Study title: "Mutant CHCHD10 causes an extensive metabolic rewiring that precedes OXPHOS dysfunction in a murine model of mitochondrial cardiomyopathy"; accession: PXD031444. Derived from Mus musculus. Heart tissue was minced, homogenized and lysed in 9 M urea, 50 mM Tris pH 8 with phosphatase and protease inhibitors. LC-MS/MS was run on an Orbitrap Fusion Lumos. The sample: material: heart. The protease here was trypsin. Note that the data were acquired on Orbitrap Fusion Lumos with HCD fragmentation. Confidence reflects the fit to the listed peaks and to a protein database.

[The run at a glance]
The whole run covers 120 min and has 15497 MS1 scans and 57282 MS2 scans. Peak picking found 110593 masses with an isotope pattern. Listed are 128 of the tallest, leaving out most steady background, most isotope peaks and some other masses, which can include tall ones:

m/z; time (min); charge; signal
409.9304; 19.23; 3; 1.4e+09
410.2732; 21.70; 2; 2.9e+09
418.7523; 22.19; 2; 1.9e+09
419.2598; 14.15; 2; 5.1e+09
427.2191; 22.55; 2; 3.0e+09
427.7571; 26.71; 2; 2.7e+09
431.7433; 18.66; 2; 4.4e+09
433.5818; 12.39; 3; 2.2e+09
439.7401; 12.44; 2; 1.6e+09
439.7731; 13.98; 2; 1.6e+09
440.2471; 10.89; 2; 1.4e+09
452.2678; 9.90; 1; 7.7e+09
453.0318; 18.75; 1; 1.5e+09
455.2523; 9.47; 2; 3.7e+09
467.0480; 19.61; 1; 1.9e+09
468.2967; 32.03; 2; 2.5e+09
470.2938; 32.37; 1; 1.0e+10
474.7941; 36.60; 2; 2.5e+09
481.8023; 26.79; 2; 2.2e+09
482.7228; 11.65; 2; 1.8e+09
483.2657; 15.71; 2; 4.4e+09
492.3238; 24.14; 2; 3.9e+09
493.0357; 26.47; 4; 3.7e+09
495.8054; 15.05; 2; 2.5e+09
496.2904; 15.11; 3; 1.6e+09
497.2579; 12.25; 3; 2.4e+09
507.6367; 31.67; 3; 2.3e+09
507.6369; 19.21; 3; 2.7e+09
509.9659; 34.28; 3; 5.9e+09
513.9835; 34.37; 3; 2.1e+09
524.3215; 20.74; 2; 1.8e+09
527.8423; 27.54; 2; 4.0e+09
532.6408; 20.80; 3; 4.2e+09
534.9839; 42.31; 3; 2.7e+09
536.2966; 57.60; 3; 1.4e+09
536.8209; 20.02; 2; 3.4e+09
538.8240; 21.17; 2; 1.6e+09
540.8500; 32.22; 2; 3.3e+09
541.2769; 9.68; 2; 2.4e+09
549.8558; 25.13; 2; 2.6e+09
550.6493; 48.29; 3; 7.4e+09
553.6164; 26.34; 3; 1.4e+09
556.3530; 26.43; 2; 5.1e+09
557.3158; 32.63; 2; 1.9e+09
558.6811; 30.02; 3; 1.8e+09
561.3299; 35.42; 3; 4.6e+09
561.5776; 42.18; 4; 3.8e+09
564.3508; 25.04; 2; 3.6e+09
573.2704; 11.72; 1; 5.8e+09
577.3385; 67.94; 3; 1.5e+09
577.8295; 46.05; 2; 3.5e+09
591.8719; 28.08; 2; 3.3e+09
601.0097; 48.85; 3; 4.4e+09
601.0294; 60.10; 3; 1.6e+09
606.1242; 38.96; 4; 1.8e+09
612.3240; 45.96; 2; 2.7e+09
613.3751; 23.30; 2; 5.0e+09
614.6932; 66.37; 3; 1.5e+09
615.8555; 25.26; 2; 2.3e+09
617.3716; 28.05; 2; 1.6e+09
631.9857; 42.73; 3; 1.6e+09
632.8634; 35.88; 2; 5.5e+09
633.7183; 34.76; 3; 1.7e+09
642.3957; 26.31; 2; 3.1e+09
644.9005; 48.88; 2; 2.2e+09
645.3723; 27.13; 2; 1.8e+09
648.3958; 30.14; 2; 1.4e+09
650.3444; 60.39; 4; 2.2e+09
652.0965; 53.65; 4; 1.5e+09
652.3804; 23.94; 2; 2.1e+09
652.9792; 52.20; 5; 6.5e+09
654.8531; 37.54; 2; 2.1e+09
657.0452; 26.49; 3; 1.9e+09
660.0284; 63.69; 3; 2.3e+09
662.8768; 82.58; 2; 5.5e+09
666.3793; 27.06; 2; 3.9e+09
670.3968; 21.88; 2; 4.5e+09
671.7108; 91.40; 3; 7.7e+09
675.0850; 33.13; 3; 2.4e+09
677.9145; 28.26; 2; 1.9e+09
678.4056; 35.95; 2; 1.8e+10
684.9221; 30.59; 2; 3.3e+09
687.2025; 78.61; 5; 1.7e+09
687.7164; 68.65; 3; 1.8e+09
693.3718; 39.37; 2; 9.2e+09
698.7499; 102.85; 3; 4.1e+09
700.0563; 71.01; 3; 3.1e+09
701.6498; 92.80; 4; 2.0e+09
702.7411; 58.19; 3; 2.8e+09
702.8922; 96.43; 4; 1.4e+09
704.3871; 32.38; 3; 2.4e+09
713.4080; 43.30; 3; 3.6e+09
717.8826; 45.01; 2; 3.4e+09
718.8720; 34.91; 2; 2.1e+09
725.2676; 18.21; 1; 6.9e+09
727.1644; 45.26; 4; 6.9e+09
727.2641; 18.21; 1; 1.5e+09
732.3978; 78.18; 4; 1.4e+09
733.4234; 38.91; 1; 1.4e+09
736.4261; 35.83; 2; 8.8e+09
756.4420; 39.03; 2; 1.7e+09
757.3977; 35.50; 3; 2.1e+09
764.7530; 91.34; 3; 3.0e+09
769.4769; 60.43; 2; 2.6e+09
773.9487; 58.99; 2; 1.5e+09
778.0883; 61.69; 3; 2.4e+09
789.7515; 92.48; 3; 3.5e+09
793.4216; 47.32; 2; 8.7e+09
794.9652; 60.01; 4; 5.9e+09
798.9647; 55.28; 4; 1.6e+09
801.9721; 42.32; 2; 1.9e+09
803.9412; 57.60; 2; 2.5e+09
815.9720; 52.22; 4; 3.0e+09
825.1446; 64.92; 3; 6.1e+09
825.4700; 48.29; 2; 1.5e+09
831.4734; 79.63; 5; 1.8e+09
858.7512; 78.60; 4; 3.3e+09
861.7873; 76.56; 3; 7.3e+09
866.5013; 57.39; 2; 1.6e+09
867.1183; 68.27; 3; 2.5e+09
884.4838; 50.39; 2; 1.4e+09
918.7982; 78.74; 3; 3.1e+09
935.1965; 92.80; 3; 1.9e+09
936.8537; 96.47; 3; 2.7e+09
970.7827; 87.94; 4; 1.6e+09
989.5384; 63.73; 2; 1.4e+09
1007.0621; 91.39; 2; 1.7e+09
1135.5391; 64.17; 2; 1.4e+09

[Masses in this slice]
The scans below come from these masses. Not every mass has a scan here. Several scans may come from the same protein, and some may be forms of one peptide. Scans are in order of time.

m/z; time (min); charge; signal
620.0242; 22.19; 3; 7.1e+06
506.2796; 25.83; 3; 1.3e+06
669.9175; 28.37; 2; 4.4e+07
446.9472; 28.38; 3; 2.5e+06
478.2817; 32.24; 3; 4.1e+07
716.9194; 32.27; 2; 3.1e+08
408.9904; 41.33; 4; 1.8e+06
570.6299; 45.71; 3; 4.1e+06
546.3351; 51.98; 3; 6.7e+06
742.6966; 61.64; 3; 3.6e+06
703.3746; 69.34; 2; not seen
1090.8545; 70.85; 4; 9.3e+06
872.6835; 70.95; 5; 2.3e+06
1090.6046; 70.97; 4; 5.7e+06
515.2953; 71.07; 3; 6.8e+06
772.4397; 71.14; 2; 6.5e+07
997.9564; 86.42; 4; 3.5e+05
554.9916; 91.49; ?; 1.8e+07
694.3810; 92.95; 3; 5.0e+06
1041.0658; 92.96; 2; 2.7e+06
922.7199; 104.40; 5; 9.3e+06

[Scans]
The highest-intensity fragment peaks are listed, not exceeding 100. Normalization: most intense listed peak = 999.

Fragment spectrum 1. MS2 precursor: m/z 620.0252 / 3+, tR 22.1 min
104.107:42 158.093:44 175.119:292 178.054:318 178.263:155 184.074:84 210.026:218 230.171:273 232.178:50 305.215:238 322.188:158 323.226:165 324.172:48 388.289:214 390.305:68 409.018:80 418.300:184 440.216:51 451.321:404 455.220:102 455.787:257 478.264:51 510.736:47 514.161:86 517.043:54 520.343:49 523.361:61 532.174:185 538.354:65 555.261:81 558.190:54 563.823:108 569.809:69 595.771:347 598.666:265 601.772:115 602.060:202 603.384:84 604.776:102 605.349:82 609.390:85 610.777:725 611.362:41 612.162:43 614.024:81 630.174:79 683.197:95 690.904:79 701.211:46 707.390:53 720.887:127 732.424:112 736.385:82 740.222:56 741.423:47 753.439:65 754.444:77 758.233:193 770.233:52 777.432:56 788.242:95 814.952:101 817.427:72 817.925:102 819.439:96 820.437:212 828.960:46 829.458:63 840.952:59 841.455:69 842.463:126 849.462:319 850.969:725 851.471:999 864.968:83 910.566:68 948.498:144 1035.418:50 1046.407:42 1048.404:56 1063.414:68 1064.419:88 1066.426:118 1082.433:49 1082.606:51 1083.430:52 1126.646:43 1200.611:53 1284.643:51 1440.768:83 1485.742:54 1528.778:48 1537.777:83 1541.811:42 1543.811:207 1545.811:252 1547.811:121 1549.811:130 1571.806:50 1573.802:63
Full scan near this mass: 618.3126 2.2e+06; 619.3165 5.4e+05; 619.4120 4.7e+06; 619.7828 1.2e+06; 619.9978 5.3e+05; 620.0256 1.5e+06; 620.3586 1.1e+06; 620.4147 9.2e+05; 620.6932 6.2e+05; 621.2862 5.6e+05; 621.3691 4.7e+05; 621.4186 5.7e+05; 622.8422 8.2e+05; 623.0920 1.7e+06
Call: (+304.21)-IGQETDK(+304.21)TTTR
Estimated probability: 0.99
Could also be: none
From: Nck-associated protein 1 (Nckap1, P28660)
Peak assignments:
ion	m/z
y1-NH3	158.093
y1	175.119
tag ion	305.215
a1	390.305
b1	418.300
y5++	455.787
y4	478.264
y7++	563.823
b3	603.384
precursor-H2O+++	614.024
b7++	690.904
y10++	720.887
b4	732.424
b8++	741.423
y5	910.566
b6	948.498
y7	1126.646
y10	1440.768

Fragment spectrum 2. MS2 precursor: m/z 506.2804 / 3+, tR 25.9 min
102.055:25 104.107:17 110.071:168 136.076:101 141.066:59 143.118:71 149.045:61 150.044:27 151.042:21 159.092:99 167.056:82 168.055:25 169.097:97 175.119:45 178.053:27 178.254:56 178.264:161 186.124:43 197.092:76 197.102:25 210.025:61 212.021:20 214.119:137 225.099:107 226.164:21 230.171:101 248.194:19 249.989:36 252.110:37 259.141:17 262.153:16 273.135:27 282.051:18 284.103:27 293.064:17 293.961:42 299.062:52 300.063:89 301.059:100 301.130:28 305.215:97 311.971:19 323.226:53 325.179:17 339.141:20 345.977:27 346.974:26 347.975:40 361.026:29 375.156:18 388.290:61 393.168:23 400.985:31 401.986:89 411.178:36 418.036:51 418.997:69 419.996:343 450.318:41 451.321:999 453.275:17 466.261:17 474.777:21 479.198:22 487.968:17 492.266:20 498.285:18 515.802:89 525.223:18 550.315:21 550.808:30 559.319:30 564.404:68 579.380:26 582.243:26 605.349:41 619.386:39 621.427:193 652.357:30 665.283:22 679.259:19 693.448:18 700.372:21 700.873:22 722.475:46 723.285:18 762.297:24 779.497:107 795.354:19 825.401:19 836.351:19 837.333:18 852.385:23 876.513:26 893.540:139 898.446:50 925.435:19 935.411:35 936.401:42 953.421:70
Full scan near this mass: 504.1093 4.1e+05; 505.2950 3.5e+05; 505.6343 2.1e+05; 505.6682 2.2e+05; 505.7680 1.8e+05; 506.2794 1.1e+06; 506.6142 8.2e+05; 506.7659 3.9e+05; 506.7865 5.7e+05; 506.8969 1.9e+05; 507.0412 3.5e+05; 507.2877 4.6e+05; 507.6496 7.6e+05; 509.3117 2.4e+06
Call: VNWSHNGTGIK(+304.21)
Estimated probability: 0.99
Could also be: none
From: Myomesin-1 (Myom1, Q62234)
Peak assignments:
ion	m/z
H immonium	110.071
W immonium	159.092
a2	186.124
b2-NH3	197.092
internal SH-CO	197.102
b2	214.119
internal SH	225.099
y1++	226.164
internal HN	252.110
internal NW-CO	273.135
internal NW	301.130
tag ion	305.215
internal SHN	339.141
internal WSH-H2O	393.168
internal WSH	411.178
y1	451.321
y7++	515.802
internal NWSH	525.223
y8-H2O++	550.315
y8-NH3++	550.808
y8++	559.319
y2	564.404
y3	621.427
y9++	652.357
y10-H2O++	700.372
y10-NH3++	700.873
y4	722.475
y5	779.497
b7	795.354
y6-NH3	876.513
y6	893.540
a9	925.435
b9-H2O	935.411
b9-NH3	936.401
b9	953.421

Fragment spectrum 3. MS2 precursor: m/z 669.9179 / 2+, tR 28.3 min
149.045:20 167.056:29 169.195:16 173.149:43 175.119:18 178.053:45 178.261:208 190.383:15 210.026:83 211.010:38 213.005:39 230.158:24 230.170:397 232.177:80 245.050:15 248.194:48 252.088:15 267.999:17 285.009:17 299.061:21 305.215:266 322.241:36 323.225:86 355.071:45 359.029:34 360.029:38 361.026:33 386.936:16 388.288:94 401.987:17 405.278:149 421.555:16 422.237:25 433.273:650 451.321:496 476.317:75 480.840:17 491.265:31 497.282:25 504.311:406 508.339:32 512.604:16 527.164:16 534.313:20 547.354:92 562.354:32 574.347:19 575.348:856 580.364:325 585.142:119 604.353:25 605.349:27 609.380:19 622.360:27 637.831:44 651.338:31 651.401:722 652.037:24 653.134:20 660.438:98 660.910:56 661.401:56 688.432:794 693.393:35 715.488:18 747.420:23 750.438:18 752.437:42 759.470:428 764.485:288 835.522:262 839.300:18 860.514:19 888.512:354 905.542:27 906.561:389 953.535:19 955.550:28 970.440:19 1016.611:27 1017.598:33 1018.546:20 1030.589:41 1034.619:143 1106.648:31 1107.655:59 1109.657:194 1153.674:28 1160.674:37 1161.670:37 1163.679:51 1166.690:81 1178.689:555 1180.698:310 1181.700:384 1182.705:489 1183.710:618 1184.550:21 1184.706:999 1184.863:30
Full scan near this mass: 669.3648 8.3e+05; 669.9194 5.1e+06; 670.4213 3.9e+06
Call: (+304.21)-QAAIAEK(+304.21)
Estimated probability: 0.99
Could also be: none
From: Myomesin-1 (Myom1, Q62234)
Peak assignments:
ion	m/z
tag ion	305.215
a1	405.278
b1	433.273
y1	451.321
a2	476.317
b2	504.311
a3	547.354
y2-H2O	562.354
b3	575.348
y2	580.364
y3	651.401
a4	660.438
precursor-H2O++	660.910
precursor-NH3++	661.401
b4	688.432
b5	759.470
y4	764.485
y5	835.522
a6	860.514
b6	888.512
y6	906.561

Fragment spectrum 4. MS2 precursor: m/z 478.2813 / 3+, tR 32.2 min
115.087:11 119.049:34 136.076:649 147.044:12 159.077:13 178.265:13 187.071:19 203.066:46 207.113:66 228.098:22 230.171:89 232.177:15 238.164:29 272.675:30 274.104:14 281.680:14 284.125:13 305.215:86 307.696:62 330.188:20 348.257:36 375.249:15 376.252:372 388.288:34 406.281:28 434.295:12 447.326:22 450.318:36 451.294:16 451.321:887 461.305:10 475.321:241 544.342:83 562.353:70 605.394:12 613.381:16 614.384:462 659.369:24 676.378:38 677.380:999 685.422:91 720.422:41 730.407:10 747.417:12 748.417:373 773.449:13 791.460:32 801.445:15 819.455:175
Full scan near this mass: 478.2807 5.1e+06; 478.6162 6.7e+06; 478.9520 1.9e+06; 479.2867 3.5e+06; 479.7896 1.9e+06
Call: (+304.21)-AVSDAAYK(+304.21)
Estimated probability: 0.99
Could also be: none
From: Myomesin-1 (Myom1, Q62234)
Peak assignments:
ion	m/z
Y immonium	136.076
internal DA-CO	159.077
internal DA	187.071
internal SD	203.066
internal SDA	274.104
tag ion	305.215
y2++	307.696
a1	348.257
b1	376.252
y1-NH3	434.295
a2	447.326
y1	451.321
b2	475.321
b3-H2O	544.342
b3	562.353
y2	614.384
b4-H2O	659.369
b4	677.380
y3	685.422
a5	720.422
b5-H2O	730.407
b5	748.417
a6	791.460
b6-H2O	801.445
b6	819.455

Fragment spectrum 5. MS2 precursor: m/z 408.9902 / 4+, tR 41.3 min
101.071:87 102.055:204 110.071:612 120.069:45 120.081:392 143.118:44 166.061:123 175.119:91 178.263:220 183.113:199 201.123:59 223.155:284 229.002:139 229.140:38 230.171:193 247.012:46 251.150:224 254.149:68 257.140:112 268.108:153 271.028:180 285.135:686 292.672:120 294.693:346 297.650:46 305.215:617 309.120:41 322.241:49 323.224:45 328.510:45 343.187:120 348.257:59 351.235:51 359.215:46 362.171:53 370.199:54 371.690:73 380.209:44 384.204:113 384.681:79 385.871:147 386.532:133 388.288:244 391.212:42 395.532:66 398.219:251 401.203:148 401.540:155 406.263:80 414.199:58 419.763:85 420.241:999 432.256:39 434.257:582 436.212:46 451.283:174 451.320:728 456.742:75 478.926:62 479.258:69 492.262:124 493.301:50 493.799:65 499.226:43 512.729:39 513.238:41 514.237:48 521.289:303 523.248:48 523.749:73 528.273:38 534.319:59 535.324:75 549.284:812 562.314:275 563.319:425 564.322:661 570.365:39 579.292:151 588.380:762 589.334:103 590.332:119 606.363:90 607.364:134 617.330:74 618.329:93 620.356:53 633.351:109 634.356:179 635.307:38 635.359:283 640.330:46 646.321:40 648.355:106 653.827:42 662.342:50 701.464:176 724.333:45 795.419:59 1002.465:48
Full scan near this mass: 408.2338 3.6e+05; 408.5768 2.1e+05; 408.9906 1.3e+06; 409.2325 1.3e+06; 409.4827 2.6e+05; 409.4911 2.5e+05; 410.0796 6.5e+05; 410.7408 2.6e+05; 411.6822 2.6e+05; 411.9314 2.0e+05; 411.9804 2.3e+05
Call: (+304.21)-DEVFHIHK(+304.21)
Estimated probability: 0.99
Could also be: none
From: Nck-associated protein 1 (Nckap1, P28660)
Peak assignments:
ion	m/z
E immonium	102.055
H immonium	110.071
F immonium	120.081
y2++	294.693
tag ion	305.215
y3++	351.235
internal VFH	384.204
internal FHI	398.219
y4++	419.763
b1	420.241
y1	451.320
y5++	493.301
a2	521.289
y6-NH3++	534.319
b2	549.284
y2-H2O	570.365
y2	588.380
a3	620.356
b3	648.355
y3	701.464
b4	795.419

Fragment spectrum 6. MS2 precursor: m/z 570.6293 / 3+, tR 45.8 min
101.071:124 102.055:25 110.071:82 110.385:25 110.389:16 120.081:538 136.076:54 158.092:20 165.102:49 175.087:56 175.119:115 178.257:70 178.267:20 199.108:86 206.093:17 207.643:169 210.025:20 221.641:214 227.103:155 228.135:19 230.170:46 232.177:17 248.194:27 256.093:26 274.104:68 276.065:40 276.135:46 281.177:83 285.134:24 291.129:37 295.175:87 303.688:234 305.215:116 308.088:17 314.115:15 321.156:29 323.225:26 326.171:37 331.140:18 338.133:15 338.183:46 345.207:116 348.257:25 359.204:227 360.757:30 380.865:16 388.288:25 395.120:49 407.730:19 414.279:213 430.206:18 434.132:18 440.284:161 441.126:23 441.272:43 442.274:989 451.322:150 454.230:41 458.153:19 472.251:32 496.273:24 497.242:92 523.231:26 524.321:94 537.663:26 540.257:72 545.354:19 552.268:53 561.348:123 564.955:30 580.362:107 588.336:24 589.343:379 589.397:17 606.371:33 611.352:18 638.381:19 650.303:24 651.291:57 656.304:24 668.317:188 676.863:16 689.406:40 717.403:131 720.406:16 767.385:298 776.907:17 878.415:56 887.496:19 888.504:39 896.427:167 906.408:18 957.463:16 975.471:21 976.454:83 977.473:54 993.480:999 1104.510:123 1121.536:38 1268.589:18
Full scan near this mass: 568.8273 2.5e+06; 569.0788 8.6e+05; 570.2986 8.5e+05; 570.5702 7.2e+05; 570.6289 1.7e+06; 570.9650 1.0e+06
Call: (+304.21)-HFQPEVQW(+15.99)YR
Estimated probability: 0.90
Could also be: none
From: Myomesin-1 (Myom1, Q62234)
Peak assignments:
ion	m/z
Q immonium	101.071
E immonium	102.055
H immonium	110.071
F immonium	120.081
Y immonium	136.076
y1-NH3	158.092
y1	175.119
internal PE-CO	199.108
b1++	221.641
internal PE	227.103
internal VQ	228.135
internal FQ	276.135
b2++	295.175
tag ion	305.215
y2-NH3	321.156
internal PEV	326.171
internal QW(+15.99)	331.140
y2	338.183
b3++	359.204
b4++	407.730
a1	414.279
internal VQW(+15.99)	430.206
b1	442.274
internal QPEV	454.230
b5++	472.251
y7++	497.242
y3-NH3	523.231
y3	540.257
y8-H2O++	552.268
a2	561.348
precursor-NH3+++	564.955
b2	589.343
y4-H2O	650.303
y4-NH3	651.291
internal PEVQW(+15.99)	656.304
y4	668.317
a3	689.406
b3	717.403
y5	767.385
y6-H2O	878.415
y6	896.427
y7-H2O	975.471
y7-NH3	976.454
y7	993.480
y8-NH3	1104.510
y8	1121.536

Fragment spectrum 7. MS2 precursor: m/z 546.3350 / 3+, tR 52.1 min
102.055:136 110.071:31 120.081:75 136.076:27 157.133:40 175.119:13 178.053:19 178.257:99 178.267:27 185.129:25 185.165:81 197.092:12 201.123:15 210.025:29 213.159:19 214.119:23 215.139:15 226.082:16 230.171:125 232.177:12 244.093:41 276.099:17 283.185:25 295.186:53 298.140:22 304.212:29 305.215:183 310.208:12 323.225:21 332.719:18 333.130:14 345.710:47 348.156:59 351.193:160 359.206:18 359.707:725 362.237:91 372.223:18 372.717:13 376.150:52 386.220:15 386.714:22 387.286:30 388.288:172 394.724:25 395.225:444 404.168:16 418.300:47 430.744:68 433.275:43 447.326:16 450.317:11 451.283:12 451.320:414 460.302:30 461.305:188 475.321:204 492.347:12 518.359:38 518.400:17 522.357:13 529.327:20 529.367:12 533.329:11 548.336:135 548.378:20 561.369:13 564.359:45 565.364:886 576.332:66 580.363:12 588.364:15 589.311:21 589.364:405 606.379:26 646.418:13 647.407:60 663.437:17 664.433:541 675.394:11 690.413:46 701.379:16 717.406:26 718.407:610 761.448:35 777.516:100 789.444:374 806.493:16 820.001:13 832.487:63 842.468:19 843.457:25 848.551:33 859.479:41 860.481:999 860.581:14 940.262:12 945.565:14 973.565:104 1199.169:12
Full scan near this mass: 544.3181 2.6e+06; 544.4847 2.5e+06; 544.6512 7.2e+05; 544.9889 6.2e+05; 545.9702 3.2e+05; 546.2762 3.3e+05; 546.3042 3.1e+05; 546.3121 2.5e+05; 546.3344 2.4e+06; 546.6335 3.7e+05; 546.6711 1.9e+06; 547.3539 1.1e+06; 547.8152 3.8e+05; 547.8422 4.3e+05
Call: (+304.21)-GLNEAAIVNK(+304.21)
Estimated probability: 0.99
Could also be: none
From: Myomesin-1 (Myom1, Q62234)
Peak assignments:
ion	m/z
E immonium	102.055
internal AI-CO	157.133
internal AI	185.129
internal IV-CO	185.165
internal IV	213.159
internal VN	214.119
internal NE-H2O	226.082
internal NE	244.093
y2++	283.185
tag ion	305.215
y3++	332.719
b1	362.237
a2	447.326
y1	451.320
y6++	460.302
b2	475.321
y2-NH3	548.336
a3	561.369
y2	565.364
b3	589.364
y3-H2O	646.418
y3-NH3	647.407
y3	664.433
a4	690.413
b4-NH3	701.379
b4	718.407
a5	761.448
y4	777.516
b5	789.444
a6	832.487
b6-H2O	842.468
b6-NH3	843.457
y5	848.551
b6	860.481
a7	945.565
b7	973.565

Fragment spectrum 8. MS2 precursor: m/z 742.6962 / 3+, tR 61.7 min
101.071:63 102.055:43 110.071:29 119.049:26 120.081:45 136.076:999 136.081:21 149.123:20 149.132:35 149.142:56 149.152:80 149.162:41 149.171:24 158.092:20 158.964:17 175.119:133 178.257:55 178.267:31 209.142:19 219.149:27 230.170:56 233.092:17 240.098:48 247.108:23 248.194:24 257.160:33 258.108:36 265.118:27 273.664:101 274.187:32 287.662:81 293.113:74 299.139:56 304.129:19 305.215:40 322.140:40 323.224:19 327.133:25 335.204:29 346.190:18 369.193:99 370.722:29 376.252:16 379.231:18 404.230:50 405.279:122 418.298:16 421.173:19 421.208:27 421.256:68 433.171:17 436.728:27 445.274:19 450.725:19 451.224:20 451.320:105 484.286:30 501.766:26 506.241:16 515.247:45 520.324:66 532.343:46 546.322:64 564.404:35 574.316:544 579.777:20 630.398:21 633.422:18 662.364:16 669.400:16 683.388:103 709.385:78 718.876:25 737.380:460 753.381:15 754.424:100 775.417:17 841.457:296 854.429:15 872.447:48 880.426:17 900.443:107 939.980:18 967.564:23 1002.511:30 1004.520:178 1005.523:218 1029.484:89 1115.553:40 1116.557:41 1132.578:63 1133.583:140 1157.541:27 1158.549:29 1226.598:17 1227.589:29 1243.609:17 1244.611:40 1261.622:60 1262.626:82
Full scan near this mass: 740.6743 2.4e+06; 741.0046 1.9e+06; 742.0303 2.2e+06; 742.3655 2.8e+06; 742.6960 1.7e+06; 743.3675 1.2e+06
Call: (+304.21)-M(+15.99)GEYYEQYSAYVFVR at M+1
Estimated probability: 0.90
Could also be: none
From: Myomesin-1 (Myom1, Q62234)
Peak assignments:
ion	m/z
Q immonium	101.071
E immonium	102.055
F immonium	120.081
Y immonium	136.076
y1-NH3	158.092
y1	175.119
y2-NH3	257.160
y2	274.187
internal YSA-H2O	304.129
tag ion	305.215
internal YSA	322.140
y3-NH3	404.230
internal YEQ	421.173
internal SAYV	421.208
y3	421.256
b2-CH4SO	445.274
y4	520.324
b3-CH4SO	574.316
y5	683.388
b4-CH4SO	737.380
y6	754.424
y7	841.457
b5-CH4SO	900.443
y8	1004.520
y8 isotope	1005.523
b6-CH4SO	1029.484
y9-NH3	1115.553
y9-NH3 isotope	1116.557
y9	1132.578
y9 isotope	1133.583
b7-CH4SO	1157.541
b7-CH4SO isotope	1158.549
y10-H2O	1243.609
y10-H2O isotope	1244.611
y10	1261.622
y10 isotope	1262.626

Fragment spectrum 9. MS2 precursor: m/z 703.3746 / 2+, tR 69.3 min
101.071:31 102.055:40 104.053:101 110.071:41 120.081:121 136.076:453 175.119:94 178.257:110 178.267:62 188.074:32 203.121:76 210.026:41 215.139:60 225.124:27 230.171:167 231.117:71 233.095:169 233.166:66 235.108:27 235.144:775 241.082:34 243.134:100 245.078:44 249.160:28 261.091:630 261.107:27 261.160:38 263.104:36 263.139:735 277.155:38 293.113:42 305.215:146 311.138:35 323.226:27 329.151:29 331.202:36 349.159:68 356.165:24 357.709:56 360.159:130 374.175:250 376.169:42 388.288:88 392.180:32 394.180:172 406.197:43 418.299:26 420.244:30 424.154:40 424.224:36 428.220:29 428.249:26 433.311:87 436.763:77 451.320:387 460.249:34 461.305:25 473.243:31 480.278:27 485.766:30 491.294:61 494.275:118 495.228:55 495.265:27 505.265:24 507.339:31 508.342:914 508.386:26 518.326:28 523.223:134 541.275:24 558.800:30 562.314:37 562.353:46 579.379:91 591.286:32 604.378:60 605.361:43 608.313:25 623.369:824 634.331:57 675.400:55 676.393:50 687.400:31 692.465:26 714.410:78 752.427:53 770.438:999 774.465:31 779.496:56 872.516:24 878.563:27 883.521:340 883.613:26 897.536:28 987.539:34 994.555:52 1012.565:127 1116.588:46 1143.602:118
Call: YVMELFDGK(+304.21)
Estimated probability: 0.99
Could also be: none
From: Myomesin-1 (Myom1, Q62234)
Peak assignments:
ion	m/z
E immonium	102.055
M immonium	104.053
F immonium	120.081
Y immonium	136.076
internal VM-CO	203.121
internal EL-CO	215.139
internal EL-H2O	225.124
internal VM	231.117
internal ME-CO	233.095
internal LF-CO	233.166
internal FD-CO	235.108
a2	235.144
internal EL	243.134
internal ME	261.091
internal LF	261.160
internal FD	263.104
b2	263.139
tag ion	305.215
internal MEL-H2O	356.165
internal VME	360.159
internal MEL	374.175
b3-H2O	376.169
b3	394.180
y1-H2O	433.311
y1	451.320
internal VMEL	473.243
a4	495.228
y2	508.342
b4	523.223
y3-H2O	605.361
y3	623.369
y4-H2O	752.427
y4	770.438
y5	883.521
y6-H2O	994.555
y6	1012.565
y7	1143.602

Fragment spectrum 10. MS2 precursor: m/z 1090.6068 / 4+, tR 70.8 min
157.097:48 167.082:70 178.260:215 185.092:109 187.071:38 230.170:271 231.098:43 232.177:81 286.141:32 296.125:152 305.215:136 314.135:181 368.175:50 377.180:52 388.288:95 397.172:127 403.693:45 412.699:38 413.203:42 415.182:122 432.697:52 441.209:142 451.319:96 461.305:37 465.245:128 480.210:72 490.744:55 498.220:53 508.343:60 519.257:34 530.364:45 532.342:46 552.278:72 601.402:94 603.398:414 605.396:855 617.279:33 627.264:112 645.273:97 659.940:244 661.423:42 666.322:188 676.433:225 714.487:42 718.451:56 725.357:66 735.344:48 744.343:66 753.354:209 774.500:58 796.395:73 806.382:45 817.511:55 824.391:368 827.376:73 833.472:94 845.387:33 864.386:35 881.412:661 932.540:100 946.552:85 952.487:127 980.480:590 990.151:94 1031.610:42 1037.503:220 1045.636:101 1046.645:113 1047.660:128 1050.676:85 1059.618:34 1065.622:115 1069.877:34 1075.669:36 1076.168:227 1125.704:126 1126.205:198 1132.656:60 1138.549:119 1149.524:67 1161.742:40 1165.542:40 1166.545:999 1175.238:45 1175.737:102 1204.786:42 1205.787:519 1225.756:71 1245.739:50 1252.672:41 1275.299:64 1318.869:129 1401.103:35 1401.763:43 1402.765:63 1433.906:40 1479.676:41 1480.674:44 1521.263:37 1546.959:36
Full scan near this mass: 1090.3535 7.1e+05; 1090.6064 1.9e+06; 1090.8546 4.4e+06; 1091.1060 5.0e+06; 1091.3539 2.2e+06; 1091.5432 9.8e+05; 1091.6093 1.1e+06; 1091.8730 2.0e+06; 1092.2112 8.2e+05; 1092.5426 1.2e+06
Call: (+304.21)-C(+57.02)SNSAGVGEPSETTEVTVVGDK(+304.21)LDIPK(+304.21)APGK(+304.21)
Estimated probability: 0.99
Could also be: none
From: Myomesin-1 (Myom1, Q62234)
Peak assignments:
ion	m/z
internal GV	157.097
internal PS-H2O	167.082
internal PS	185.092
internal GE	187.071
internal ET	231.098
internal VGE	286.141
internal EPS-H2O	296.125
tag ion	305.215
internal EPS	314.135
internal PSET	415.182
y1	451.319
b1	465.245
y2	508.343
internal PK(+304.21)	530.364
b2	552.278
internal PK(+304.21)A	601.402
y6++	603.398
y3	605.396
internal PSETTE	645.273
y7++	659.940
internal DK(+304.21)L	661.423
b3	666.322
y4	676.433
internal IPK(+304.21)A	714.487
a4	725.357
b4-H2O	735.344
b4	753.354
a5	796.395
b5-H2O	806.382
y15+++	817.511
b5	824.391
b6-NH3	864.386
b6	881.412
a7	952.487
b7	980.480
y10++	990.151
b8	1037.503
y11++	1047.660
y12++	1076.168
y13++	1125.704
y13++ isotope	1126.205
a9	1138.549
b9-NH3	1149.524
b9	1166.545
y14++	1175.238
y14++ isotope	1175.737
y6	1205.787
y15++	1225.756
y16++	1275.299
y7	1318.869
y8	1433.906
b12	1479.676
b12 isotope	1480.674
b24++	1521.263

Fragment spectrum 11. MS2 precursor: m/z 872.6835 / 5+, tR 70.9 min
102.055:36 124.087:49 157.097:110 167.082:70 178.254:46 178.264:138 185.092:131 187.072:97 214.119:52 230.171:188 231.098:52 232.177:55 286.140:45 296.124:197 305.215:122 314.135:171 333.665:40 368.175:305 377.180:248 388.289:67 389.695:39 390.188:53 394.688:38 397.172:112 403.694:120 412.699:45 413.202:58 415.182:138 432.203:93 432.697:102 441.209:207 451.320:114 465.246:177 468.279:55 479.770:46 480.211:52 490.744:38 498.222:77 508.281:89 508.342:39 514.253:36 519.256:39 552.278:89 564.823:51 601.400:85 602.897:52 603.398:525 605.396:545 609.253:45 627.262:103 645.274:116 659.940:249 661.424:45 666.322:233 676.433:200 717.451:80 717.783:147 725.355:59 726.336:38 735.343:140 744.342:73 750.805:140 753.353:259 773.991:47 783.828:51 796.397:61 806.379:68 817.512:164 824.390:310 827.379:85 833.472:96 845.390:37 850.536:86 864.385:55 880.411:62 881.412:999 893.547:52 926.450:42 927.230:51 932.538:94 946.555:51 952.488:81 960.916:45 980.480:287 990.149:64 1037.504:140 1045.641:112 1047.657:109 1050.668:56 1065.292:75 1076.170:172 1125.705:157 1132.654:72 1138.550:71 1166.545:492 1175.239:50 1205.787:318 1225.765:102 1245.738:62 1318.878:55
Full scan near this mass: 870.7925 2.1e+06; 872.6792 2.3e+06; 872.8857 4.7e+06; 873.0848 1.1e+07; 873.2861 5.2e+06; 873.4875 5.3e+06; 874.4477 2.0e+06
The same neutral mass as scan 10, at another charge and at about the same time. Recurring here: scan 10's y7++, y10++, y11++, y12++, y13++, y14++, y15++ and y15+++.
Call: (+304.21)-C(+57.02)SNSAGVGEPSETTEVTVVGDK(+304.21)LDIPK(+304.21)APGK(+304.21)
Estimated probability: 0.99
Could also be: none
From: Myomesin-1 (Myom1, Q62234)
Peak assignments:
ion	m/z
E immonium	102.055
internal GV	157.097
internal PS-H2O	167.082
internal PS	185.092
internal GE	187.072
internal GVG	214.119
internal ET	231.098
internal VGE	286.140
internal EPS-H2O	296.124
tag ion	305.215
internal EPS	314.135
internal PSET	415.182
y1	451.320
b1	465.246
y2	508.342
b2	552.278
internal PK(+304.21)A	601.400
y6++	603.398
y3	605.396
internal PSETTE	645.274
y7++	659.940
internal DK(+304.21)L	661.424
b3	666.322
y4	676.433
y8++	717.451
y12+++	717.783
a4	725.355
b4-H2O	735.343
y13+++	750.805
b4	753.353
y9++	773.991
y14+++	783.828
a5	796.397
b5-H2O	806.379
y15+++	817.512
b5	824.390
y16+++	850.536
b6-NH3	864.385
b6	881.412
y17+++	893.547
y18+++	927.230
a7	952.488
y19+++	960.916
b7	980.480
y10++	990.149
b8	1037.504
y11++	1047.657
y22+++	1065.292
y12++	1076.170
y13++	1125.705
a9	1138.550
b9	1166.545
y14++	1175.239
y6	1205.787
y15++	1225.765
y7	1318.878

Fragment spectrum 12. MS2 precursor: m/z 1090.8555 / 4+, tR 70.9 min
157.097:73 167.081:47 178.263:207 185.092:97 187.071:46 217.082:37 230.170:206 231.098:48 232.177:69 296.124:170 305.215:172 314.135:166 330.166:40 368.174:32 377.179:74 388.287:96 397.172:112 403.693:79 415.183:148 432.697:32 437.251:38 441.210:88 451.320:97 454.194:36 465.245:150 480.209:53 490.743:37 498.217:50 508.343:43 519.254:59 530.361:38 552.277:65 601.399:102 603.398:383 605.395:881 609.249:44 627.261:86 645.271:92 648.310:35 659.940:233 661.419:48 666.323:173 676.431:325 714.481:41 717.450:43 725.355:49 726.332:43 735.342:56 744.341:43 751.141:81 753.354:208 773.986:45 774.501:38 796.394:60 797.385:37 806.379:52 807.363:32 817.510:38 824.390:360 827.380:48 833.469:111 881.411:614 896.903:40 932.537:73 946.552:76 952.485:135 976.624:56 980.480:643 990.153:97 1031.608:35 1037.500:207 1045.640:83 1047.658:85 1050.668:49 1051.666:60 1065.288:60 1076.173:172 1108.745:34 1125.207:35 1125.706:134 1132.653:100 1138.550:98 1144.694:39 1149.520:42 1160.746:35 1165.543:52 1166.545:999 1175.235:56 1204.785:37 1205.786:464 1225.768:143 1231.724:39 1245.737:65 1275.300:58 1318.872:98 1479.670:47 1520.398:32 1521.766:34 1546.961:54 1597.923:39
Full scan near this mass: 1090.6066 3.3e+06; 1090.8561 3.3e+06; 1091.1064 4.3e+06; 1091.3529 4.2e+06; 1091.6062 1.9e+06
Call: (+304.21)-C(+57.02)SNSAGVGEPSETTEVTVVGDK(+304.21)LDIPK(+304.21)APGK(+304.21) at M+1
Estimated probability: 0.99
Could also be: none
From: Myomesin-1 (Myom1, Q62234)
Peak assignments:
ion	m/z
internal GV	157.097
internal PS-H2O	167.081
internal PS	185.092
internal GE	187.071
internal SE	217.082
internal ET	231.098
internal EPS-H2O	296.124
tag ion	305.215
internal EPS	314.135
internal TEV	330.166
internal PSET	415.183
a1	437.251
y1	451.320
b1	465.245
y2	508.343
internal PK(+304.21)	530.361
b2	552.277
internal PK(+304.21)A	601.399
y6++	603.398
y3	605.395
internal PSETTE	645.271
b3-H2O	648.310
y7++	659.940
internal DK(+304.21)L	661.419
b3	666.323
y4	676.431
internal IPK(+304.21)A	714.481
y8++	717.450
a4	725.355
b4-H2O	735.342
b4	753.354
internal K(+304.21)LDI	774.501
a5	796.394
b5-H2O	806.379
b5-NH3	807.363
y15+++	817.510
b5	824.390
b6	881.411
a7	952.485
b7	980.480
y10++	990.153
b8	1037.500
y11++	1047.658
y22+++	1065.288
y12++	1076.173
y13++	1125.706
a9	1138.550
b9-NH3	1149.520
b9	1166.545
y14++	1175.235
y6	1205.786
y15++	1225.768
y16++	1275.300
y7	1318.872
b12	1479.670

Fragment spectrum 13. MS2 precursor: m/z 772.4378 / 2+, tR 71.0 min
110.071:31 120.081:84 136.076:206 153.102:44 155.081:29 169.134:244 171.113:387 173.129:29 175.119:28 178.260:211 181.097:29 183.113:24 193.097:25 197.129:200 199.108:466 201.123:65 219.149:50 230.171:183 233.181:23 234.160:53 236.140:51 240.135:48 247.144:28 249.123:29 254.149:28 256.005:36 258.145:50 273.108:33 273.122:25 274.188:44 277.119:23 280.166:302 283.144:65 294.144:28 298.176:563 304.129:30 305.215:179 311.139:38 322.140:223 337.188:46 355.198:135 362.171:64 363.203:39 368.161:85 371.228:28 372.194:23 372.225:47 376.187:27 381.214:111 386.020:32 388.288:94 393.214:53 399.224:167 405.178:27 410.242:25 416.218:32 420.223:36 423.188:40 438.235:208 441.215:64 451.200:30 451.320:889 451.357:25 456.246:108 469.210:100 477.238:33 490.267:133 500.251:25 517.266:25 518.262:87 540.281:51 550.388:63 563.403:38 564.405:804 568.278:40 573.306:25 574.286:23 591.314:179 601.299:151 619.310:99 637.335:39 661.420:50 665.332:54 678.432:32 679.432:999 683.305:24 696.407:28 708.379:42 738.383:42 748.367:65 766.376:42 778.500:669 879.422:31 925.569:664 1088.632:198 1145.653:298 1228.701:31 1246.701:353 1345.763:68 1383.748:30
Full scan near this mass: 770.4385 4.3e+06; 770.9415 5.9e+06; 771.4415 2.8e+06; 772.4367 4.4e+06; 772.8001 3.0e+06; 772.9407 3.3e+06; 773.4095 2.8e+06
Call: TPVTGYFVDLK(+304.21)
Estimated probability: 0.99
Could also be: none
From: Myomesin-1 (Myom1, Q62234)
Peak assignments:
ion	m/z
F immonium	120.081
Y immonium	136.076
internal PV-CO	169.134
a2	171.113
internal VT-CO	173.129
b2-H2O	181.097
internal VT-H2O	183.113
internal PV	197.129
b2	199.108
internal VT	201.123
internal FV-CO	219.149
internal VTG-H2O	240.135
internal FV	247.144
internal VTG	258.145
b3-H2O	280.166
internal YF-CO	283.144
b3	298.176
internal TGY-H2O	304.129
tag ion	305.215
internal YF	311.139
internal TGY	322.140
internal PVTG	355.198
internal FVD	362.171
internal GYF	368.161
a4	371.228
b4-H2O	381.214
b4	399.224
b5-H2O	438.235
y1	451.320
b5	456.246
internal TGYF	469.210
internal PVTGY	518.262
y2	564.405
a6	591.314
b6-H2O	601.299
b6	619.310
y3-H2O	661.420
internal PVTGYF	665.332
y3	679.432
a7	738.383
b7-H2O	748.367
b7	766.376
y4	778.500
y5	925.569
y6	1088.632
y7	1145.653
y8-H2O	1228.701
y8	1246.701
y9	1345.763

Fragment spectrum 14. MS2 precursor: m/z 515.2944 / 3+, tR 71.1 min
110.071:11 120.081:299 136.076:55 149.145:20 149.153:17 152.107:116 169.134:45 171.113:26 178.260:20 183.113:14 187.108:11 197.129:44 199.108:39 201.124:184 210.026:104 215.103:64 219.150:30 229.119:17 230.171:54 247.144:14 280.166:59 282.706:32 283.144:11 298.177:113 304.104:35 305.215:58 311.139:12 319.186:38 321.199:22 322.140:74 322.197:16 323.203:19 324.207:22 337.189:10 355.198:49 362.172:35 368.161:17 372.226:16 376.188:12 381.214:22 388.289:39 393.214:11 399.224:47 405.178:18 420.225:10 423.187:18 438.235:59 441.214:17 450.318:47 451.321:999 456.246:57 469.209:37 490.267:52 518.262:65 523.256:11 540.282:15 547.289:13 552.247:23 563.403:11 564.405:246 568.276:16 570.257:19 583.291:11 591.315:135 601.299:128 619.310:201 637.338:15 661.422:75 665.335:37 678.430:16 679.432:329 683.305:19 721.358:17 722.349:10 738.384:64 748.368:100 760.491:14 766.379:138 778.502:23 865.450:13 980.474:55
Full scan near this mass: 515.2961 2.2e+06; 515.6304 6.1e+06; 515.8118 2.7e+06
The same neutral mass as scan 13, at another charge and at about the same time. The peaks in common include that scan's b4, b5, b6, b7, y1, y2, y3 and y4.
Call: TPVTGYFVDLK(+304.21)
Estimated probability: 0.98
Could also be: none
From: Myomesin-1 (Myom1, Q62234)
Peak assignments:
ion	m/z
F immonium	120.081
Y immonium	136.076
internal PV-CO	169.134
a2	171.113
internal VT-H2O	183.113
internal VD-CO	187.108
internal PV	197.129
b2	199.108
internal VT	201.124
internal VD	215.103
internal FV-CO	219.150
internal DL	229.119
internal FV	247.144
b3-H2O	280.166
y2++	282.706
internal YF-CO	283.144
b3	298.177
tag ion	305.215
internal YF	311.139
internal TGY	322.140
internal PVTG	355.198
internal FVD	362.172
internal GYF	368.161
b4-H2O	381.214
b4	399.224
b5-H2O	438.235
y1	451.321
b5	456.246
internal TGYF	469.209
internal PVTGY	518.262
y2	564.405
a6	591.315
b6-H2O	601.299
b6	619.310
y3-H2O	661.422
internal PVTGYF	665.335
y3	679.432
a7	738.384
b7-H2O	748.368
y4-H2O	760.491
b7	766.379
y4	778.502
b8	865.450
b9	980.474

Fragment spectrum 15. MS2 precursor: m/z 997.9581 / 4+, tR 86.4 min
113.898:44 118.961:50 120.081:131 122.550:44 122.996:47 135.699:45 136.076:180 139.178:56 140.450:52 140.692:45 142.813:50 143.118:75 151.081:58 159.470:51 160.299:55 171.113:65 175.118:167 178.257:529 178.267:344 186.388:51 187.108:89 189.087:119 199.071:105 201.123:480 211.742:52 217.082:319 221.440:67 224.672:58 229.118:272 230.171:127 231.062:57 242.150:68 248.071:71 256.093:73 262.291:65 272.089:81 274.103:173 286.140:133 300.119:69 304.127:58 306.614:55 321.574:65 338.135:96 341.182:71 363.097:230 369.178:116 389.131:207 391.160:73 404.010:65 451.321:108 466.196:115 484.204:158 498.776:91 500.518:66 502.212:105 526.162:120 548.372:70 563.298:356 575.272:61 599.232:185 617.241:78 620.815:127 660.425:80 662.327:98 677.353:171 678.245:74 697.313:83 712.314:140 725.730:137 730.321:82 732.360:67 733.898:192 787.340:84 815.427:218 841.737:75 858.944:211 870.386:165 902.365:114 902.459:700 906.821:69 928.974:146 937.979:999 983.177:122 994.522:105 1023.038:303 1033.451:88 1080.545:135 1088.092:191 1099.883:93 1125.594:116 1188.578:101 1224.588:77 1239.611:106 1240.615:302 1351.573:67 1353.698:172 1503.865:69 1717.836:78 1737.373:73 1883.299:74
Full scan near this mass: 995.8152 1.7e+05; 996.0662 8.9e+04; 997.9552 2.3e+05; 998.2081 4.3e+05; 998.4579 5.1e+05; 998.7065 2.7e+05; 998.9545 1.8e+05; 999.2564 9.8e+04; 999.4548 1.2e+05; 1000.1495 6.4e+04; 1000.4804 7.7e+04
Call: DLGTDDLGTYSC(+57.02)DVTDTDGIASSYLIDEEEMK(+304.21)R
Estimated probability: 0.99
Could also be: none
From: Myomesin-1 (Myom1, Q62234)
Peak assignments:
ion	m/z
Y immonium	136.076
internal LG-CO	143.118
internal LG	171.113
y1	175.118
internal TD-CO	189.087
internal TD-H2O	199.071
a2	201.123
internal TD	217.082
b2	229.118
internal DD	231.062
internal GIA	242.150
internal SC(+57.02)	248.071
internal GTD-H2O	256.093
internal GTD	274.103
b3	286.140
internal SSY	338.135
internal SC(+57.02)D	363.097
b4-H2O	369.178
internal GTDD	389.131
b5-H2O	484.204
y5++	498.776
b5	502.212
internal YSC(+57.02)D	526.162
y6++	563.298
b6-H2O	599.232
b6	617.241
y7++	620.815
y8++	677.353
b7-H2O	712.314
b7	730.321
y9++	733.898
b8	787.340
y10++	815.427
y11++	858.944
b9-H2O	870.386
y12++	902.459
y13-H2O++	928.974
y13++	937.979
y14++	994.522
y15++	1023.038
b10-H2O	1033.451
y16++	1080.545
y6	1125.594
y18++	1188.578
y7	1240.615
y8	1353.698

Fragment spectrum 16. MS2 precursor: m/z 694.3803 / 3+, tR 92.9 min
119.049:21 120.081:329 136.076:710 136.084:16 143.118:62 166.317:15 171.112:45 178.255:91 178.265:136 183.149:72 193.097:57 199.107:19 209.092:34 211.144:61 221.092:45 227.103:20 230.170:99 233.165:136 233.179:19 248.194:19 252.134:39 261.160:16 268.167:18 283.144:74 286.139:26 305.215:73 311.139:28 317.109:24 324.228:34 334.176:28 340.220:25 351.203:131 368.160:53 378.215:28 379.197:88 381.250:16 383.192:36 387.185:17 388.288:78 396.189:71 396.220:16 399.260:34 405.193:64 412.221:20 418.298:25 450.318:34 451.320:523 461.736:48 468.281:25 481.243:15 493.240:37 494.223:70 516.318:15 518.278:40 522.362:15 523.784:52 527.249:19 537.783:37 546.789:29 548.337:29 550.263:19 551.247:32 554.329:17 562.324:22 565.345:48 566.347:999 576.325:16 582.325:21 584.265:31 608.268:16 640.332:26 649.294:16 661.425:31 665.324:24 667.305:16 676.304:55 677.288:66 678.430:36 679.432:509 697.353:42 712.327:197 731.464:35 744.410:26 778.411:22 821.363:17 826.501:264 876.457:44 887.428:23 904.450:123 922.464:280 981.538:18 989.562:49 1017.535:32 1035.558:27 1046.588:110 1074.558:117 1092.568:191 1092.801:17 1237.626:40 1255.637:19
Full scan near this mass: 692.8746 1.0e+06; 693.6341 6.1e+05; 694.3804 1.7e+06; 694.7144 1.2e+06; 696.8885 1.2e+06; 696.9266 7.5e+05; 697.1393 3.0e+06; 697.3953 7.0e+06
Call: QPAVDGGSPILGYFIDK(+304.21)
Estimated probability: 0.99
Could also be: none
From: Myomesin-1 (Myom1, Q62234)
Peak assignments:
ion	m/z
F immonium	120.081
Y immonium	136.076
internal AV-CO	143.118
internal AV	171.112
internal PI-CO	183.149
internal GY-CO	193.097
b2-NH3	209.092
internal PI	211.144
internal GY	221.092
internal FI-CO	233.165
internal FI	261.160
internal PAV	268.167
internal YF-CO	283.144
internal AVD	286.139
tag ion	305.215
internal YF	311.139
internal DGGS	317.109
internal PIL	324.228
internal LGY	334.176
y3++	340.220
internal GYF	368.160
b4-H2O	378.215
b4-NH3	379.197
internal PILG	381.250
internal PAVD	383.192
b4	396.220
y1	451.320
internal LGYF	481.243
b5-H2O	493.240
b5-NH3	494.223
y2-H2O	548.337
b6-H2O	550.263
b6-NH3	551.247
y2	566.347
b7-NH3	608.268
y3-H2O	661.425
y3	679.432
b8	712.327
y4	826.501
b10-H2O	904.450
b10	922.464
y5	989.562
b11-H2O	1017.535
b11	1035.558
y6	1046.588
b12-H2O	1074.558
b12	1092.568
b13-H2O	1237.626
b13	1255.637

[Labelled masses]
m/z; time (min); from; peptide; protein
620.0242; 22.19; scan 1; (+304.21)-IGQETDK(+304.21)TTTR; Nckap1
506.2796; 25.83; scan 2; VNWSHNGTGIK(+304.21); Myom1
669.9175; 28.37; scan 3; (+304.21)-QAAIAEK(+304.21); Myom1
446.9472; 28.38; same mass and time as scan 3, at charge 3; (+304.21)-QAAIAEK(+304.21); Myom1
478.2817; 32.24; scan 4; (+304.21)-AVSDAAYK(+304.21); Myom1
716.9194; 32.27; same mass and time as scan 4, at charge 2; (+304.21)-AVSDAAYK(+304.21); Myom1
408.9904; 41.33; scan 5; (+304.21)-DEVFHIHK(+304.21); Nckap1
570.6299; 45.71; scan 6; (+304.21)-HFQPEVQW(+15.99)YR; Myom1
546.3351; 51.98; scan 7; (+304.21)-GLNEAAIVNK(+304.21); Myom1
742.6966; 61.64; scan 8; (+304.21)-M(+15.99)GEYYEQYSAYVFVR at M+1; Myom1
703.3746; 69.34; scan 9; YVMELFDGK(+304.21); Myom1
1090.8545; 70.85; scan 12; (+304.21)-C(+57.02)SNSAGVGEPSETTEVTVVGDK(+304.21)LDIPK(+304.21)APGK(+304.21) at M+1; Myom1
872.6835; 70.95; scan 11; (+304.21)-C(+57.02)SNSAGVGEPSETTEVTVVGDK(+304.21)LDIPK(+304.21)APGK(+304.21); Myom1
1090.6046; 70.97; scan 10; (+304.21)-C(+57.02)SNSAGVGEPSETTEVTVVGDK(+304.21)LDIPK(+304.21)APGK(+304.21); Myom1
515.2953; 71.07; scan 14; TPVTGYFVDLK(+304.21); Myom1
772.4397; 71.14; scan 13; TPVTGYFVDLK(+304.21); Myom1
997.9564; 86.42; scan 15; DLGTDDLGTYSC(+57.02)DVTDTDGIASSYLIDEEEMK(+304.21)R; Myom1
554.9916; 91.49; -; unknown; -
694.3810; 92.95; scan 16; QPAVDGGSPILGYFIDK(+304.21); Myom1
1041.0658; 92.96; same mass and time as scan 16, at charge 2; QPAVDGGSPILGYFIDK(+304.21); Myom1
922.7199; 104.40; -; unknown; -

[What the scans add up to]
- Scans 1 and 5: 2 peptides of Nck-associated protein 1 (Nckap1, P28660). These scans cover residues 298-305 and 1069-1079 of its 1128 residues.
- Scans 2, 3, 4, 6, 7, 8, 9, 10, 11, 12, 13, 14, 15 and 16: 11 peptides of Myomesin-1 (Myom1, Q62234). These scans cover residues 416-425, 466-480, 512-528, 694-724, 972-979, 1050-1060, 1071-1080, 1181-1213, 1472-1482, 1511-1519 and 1545-1551 of its 1667 residues.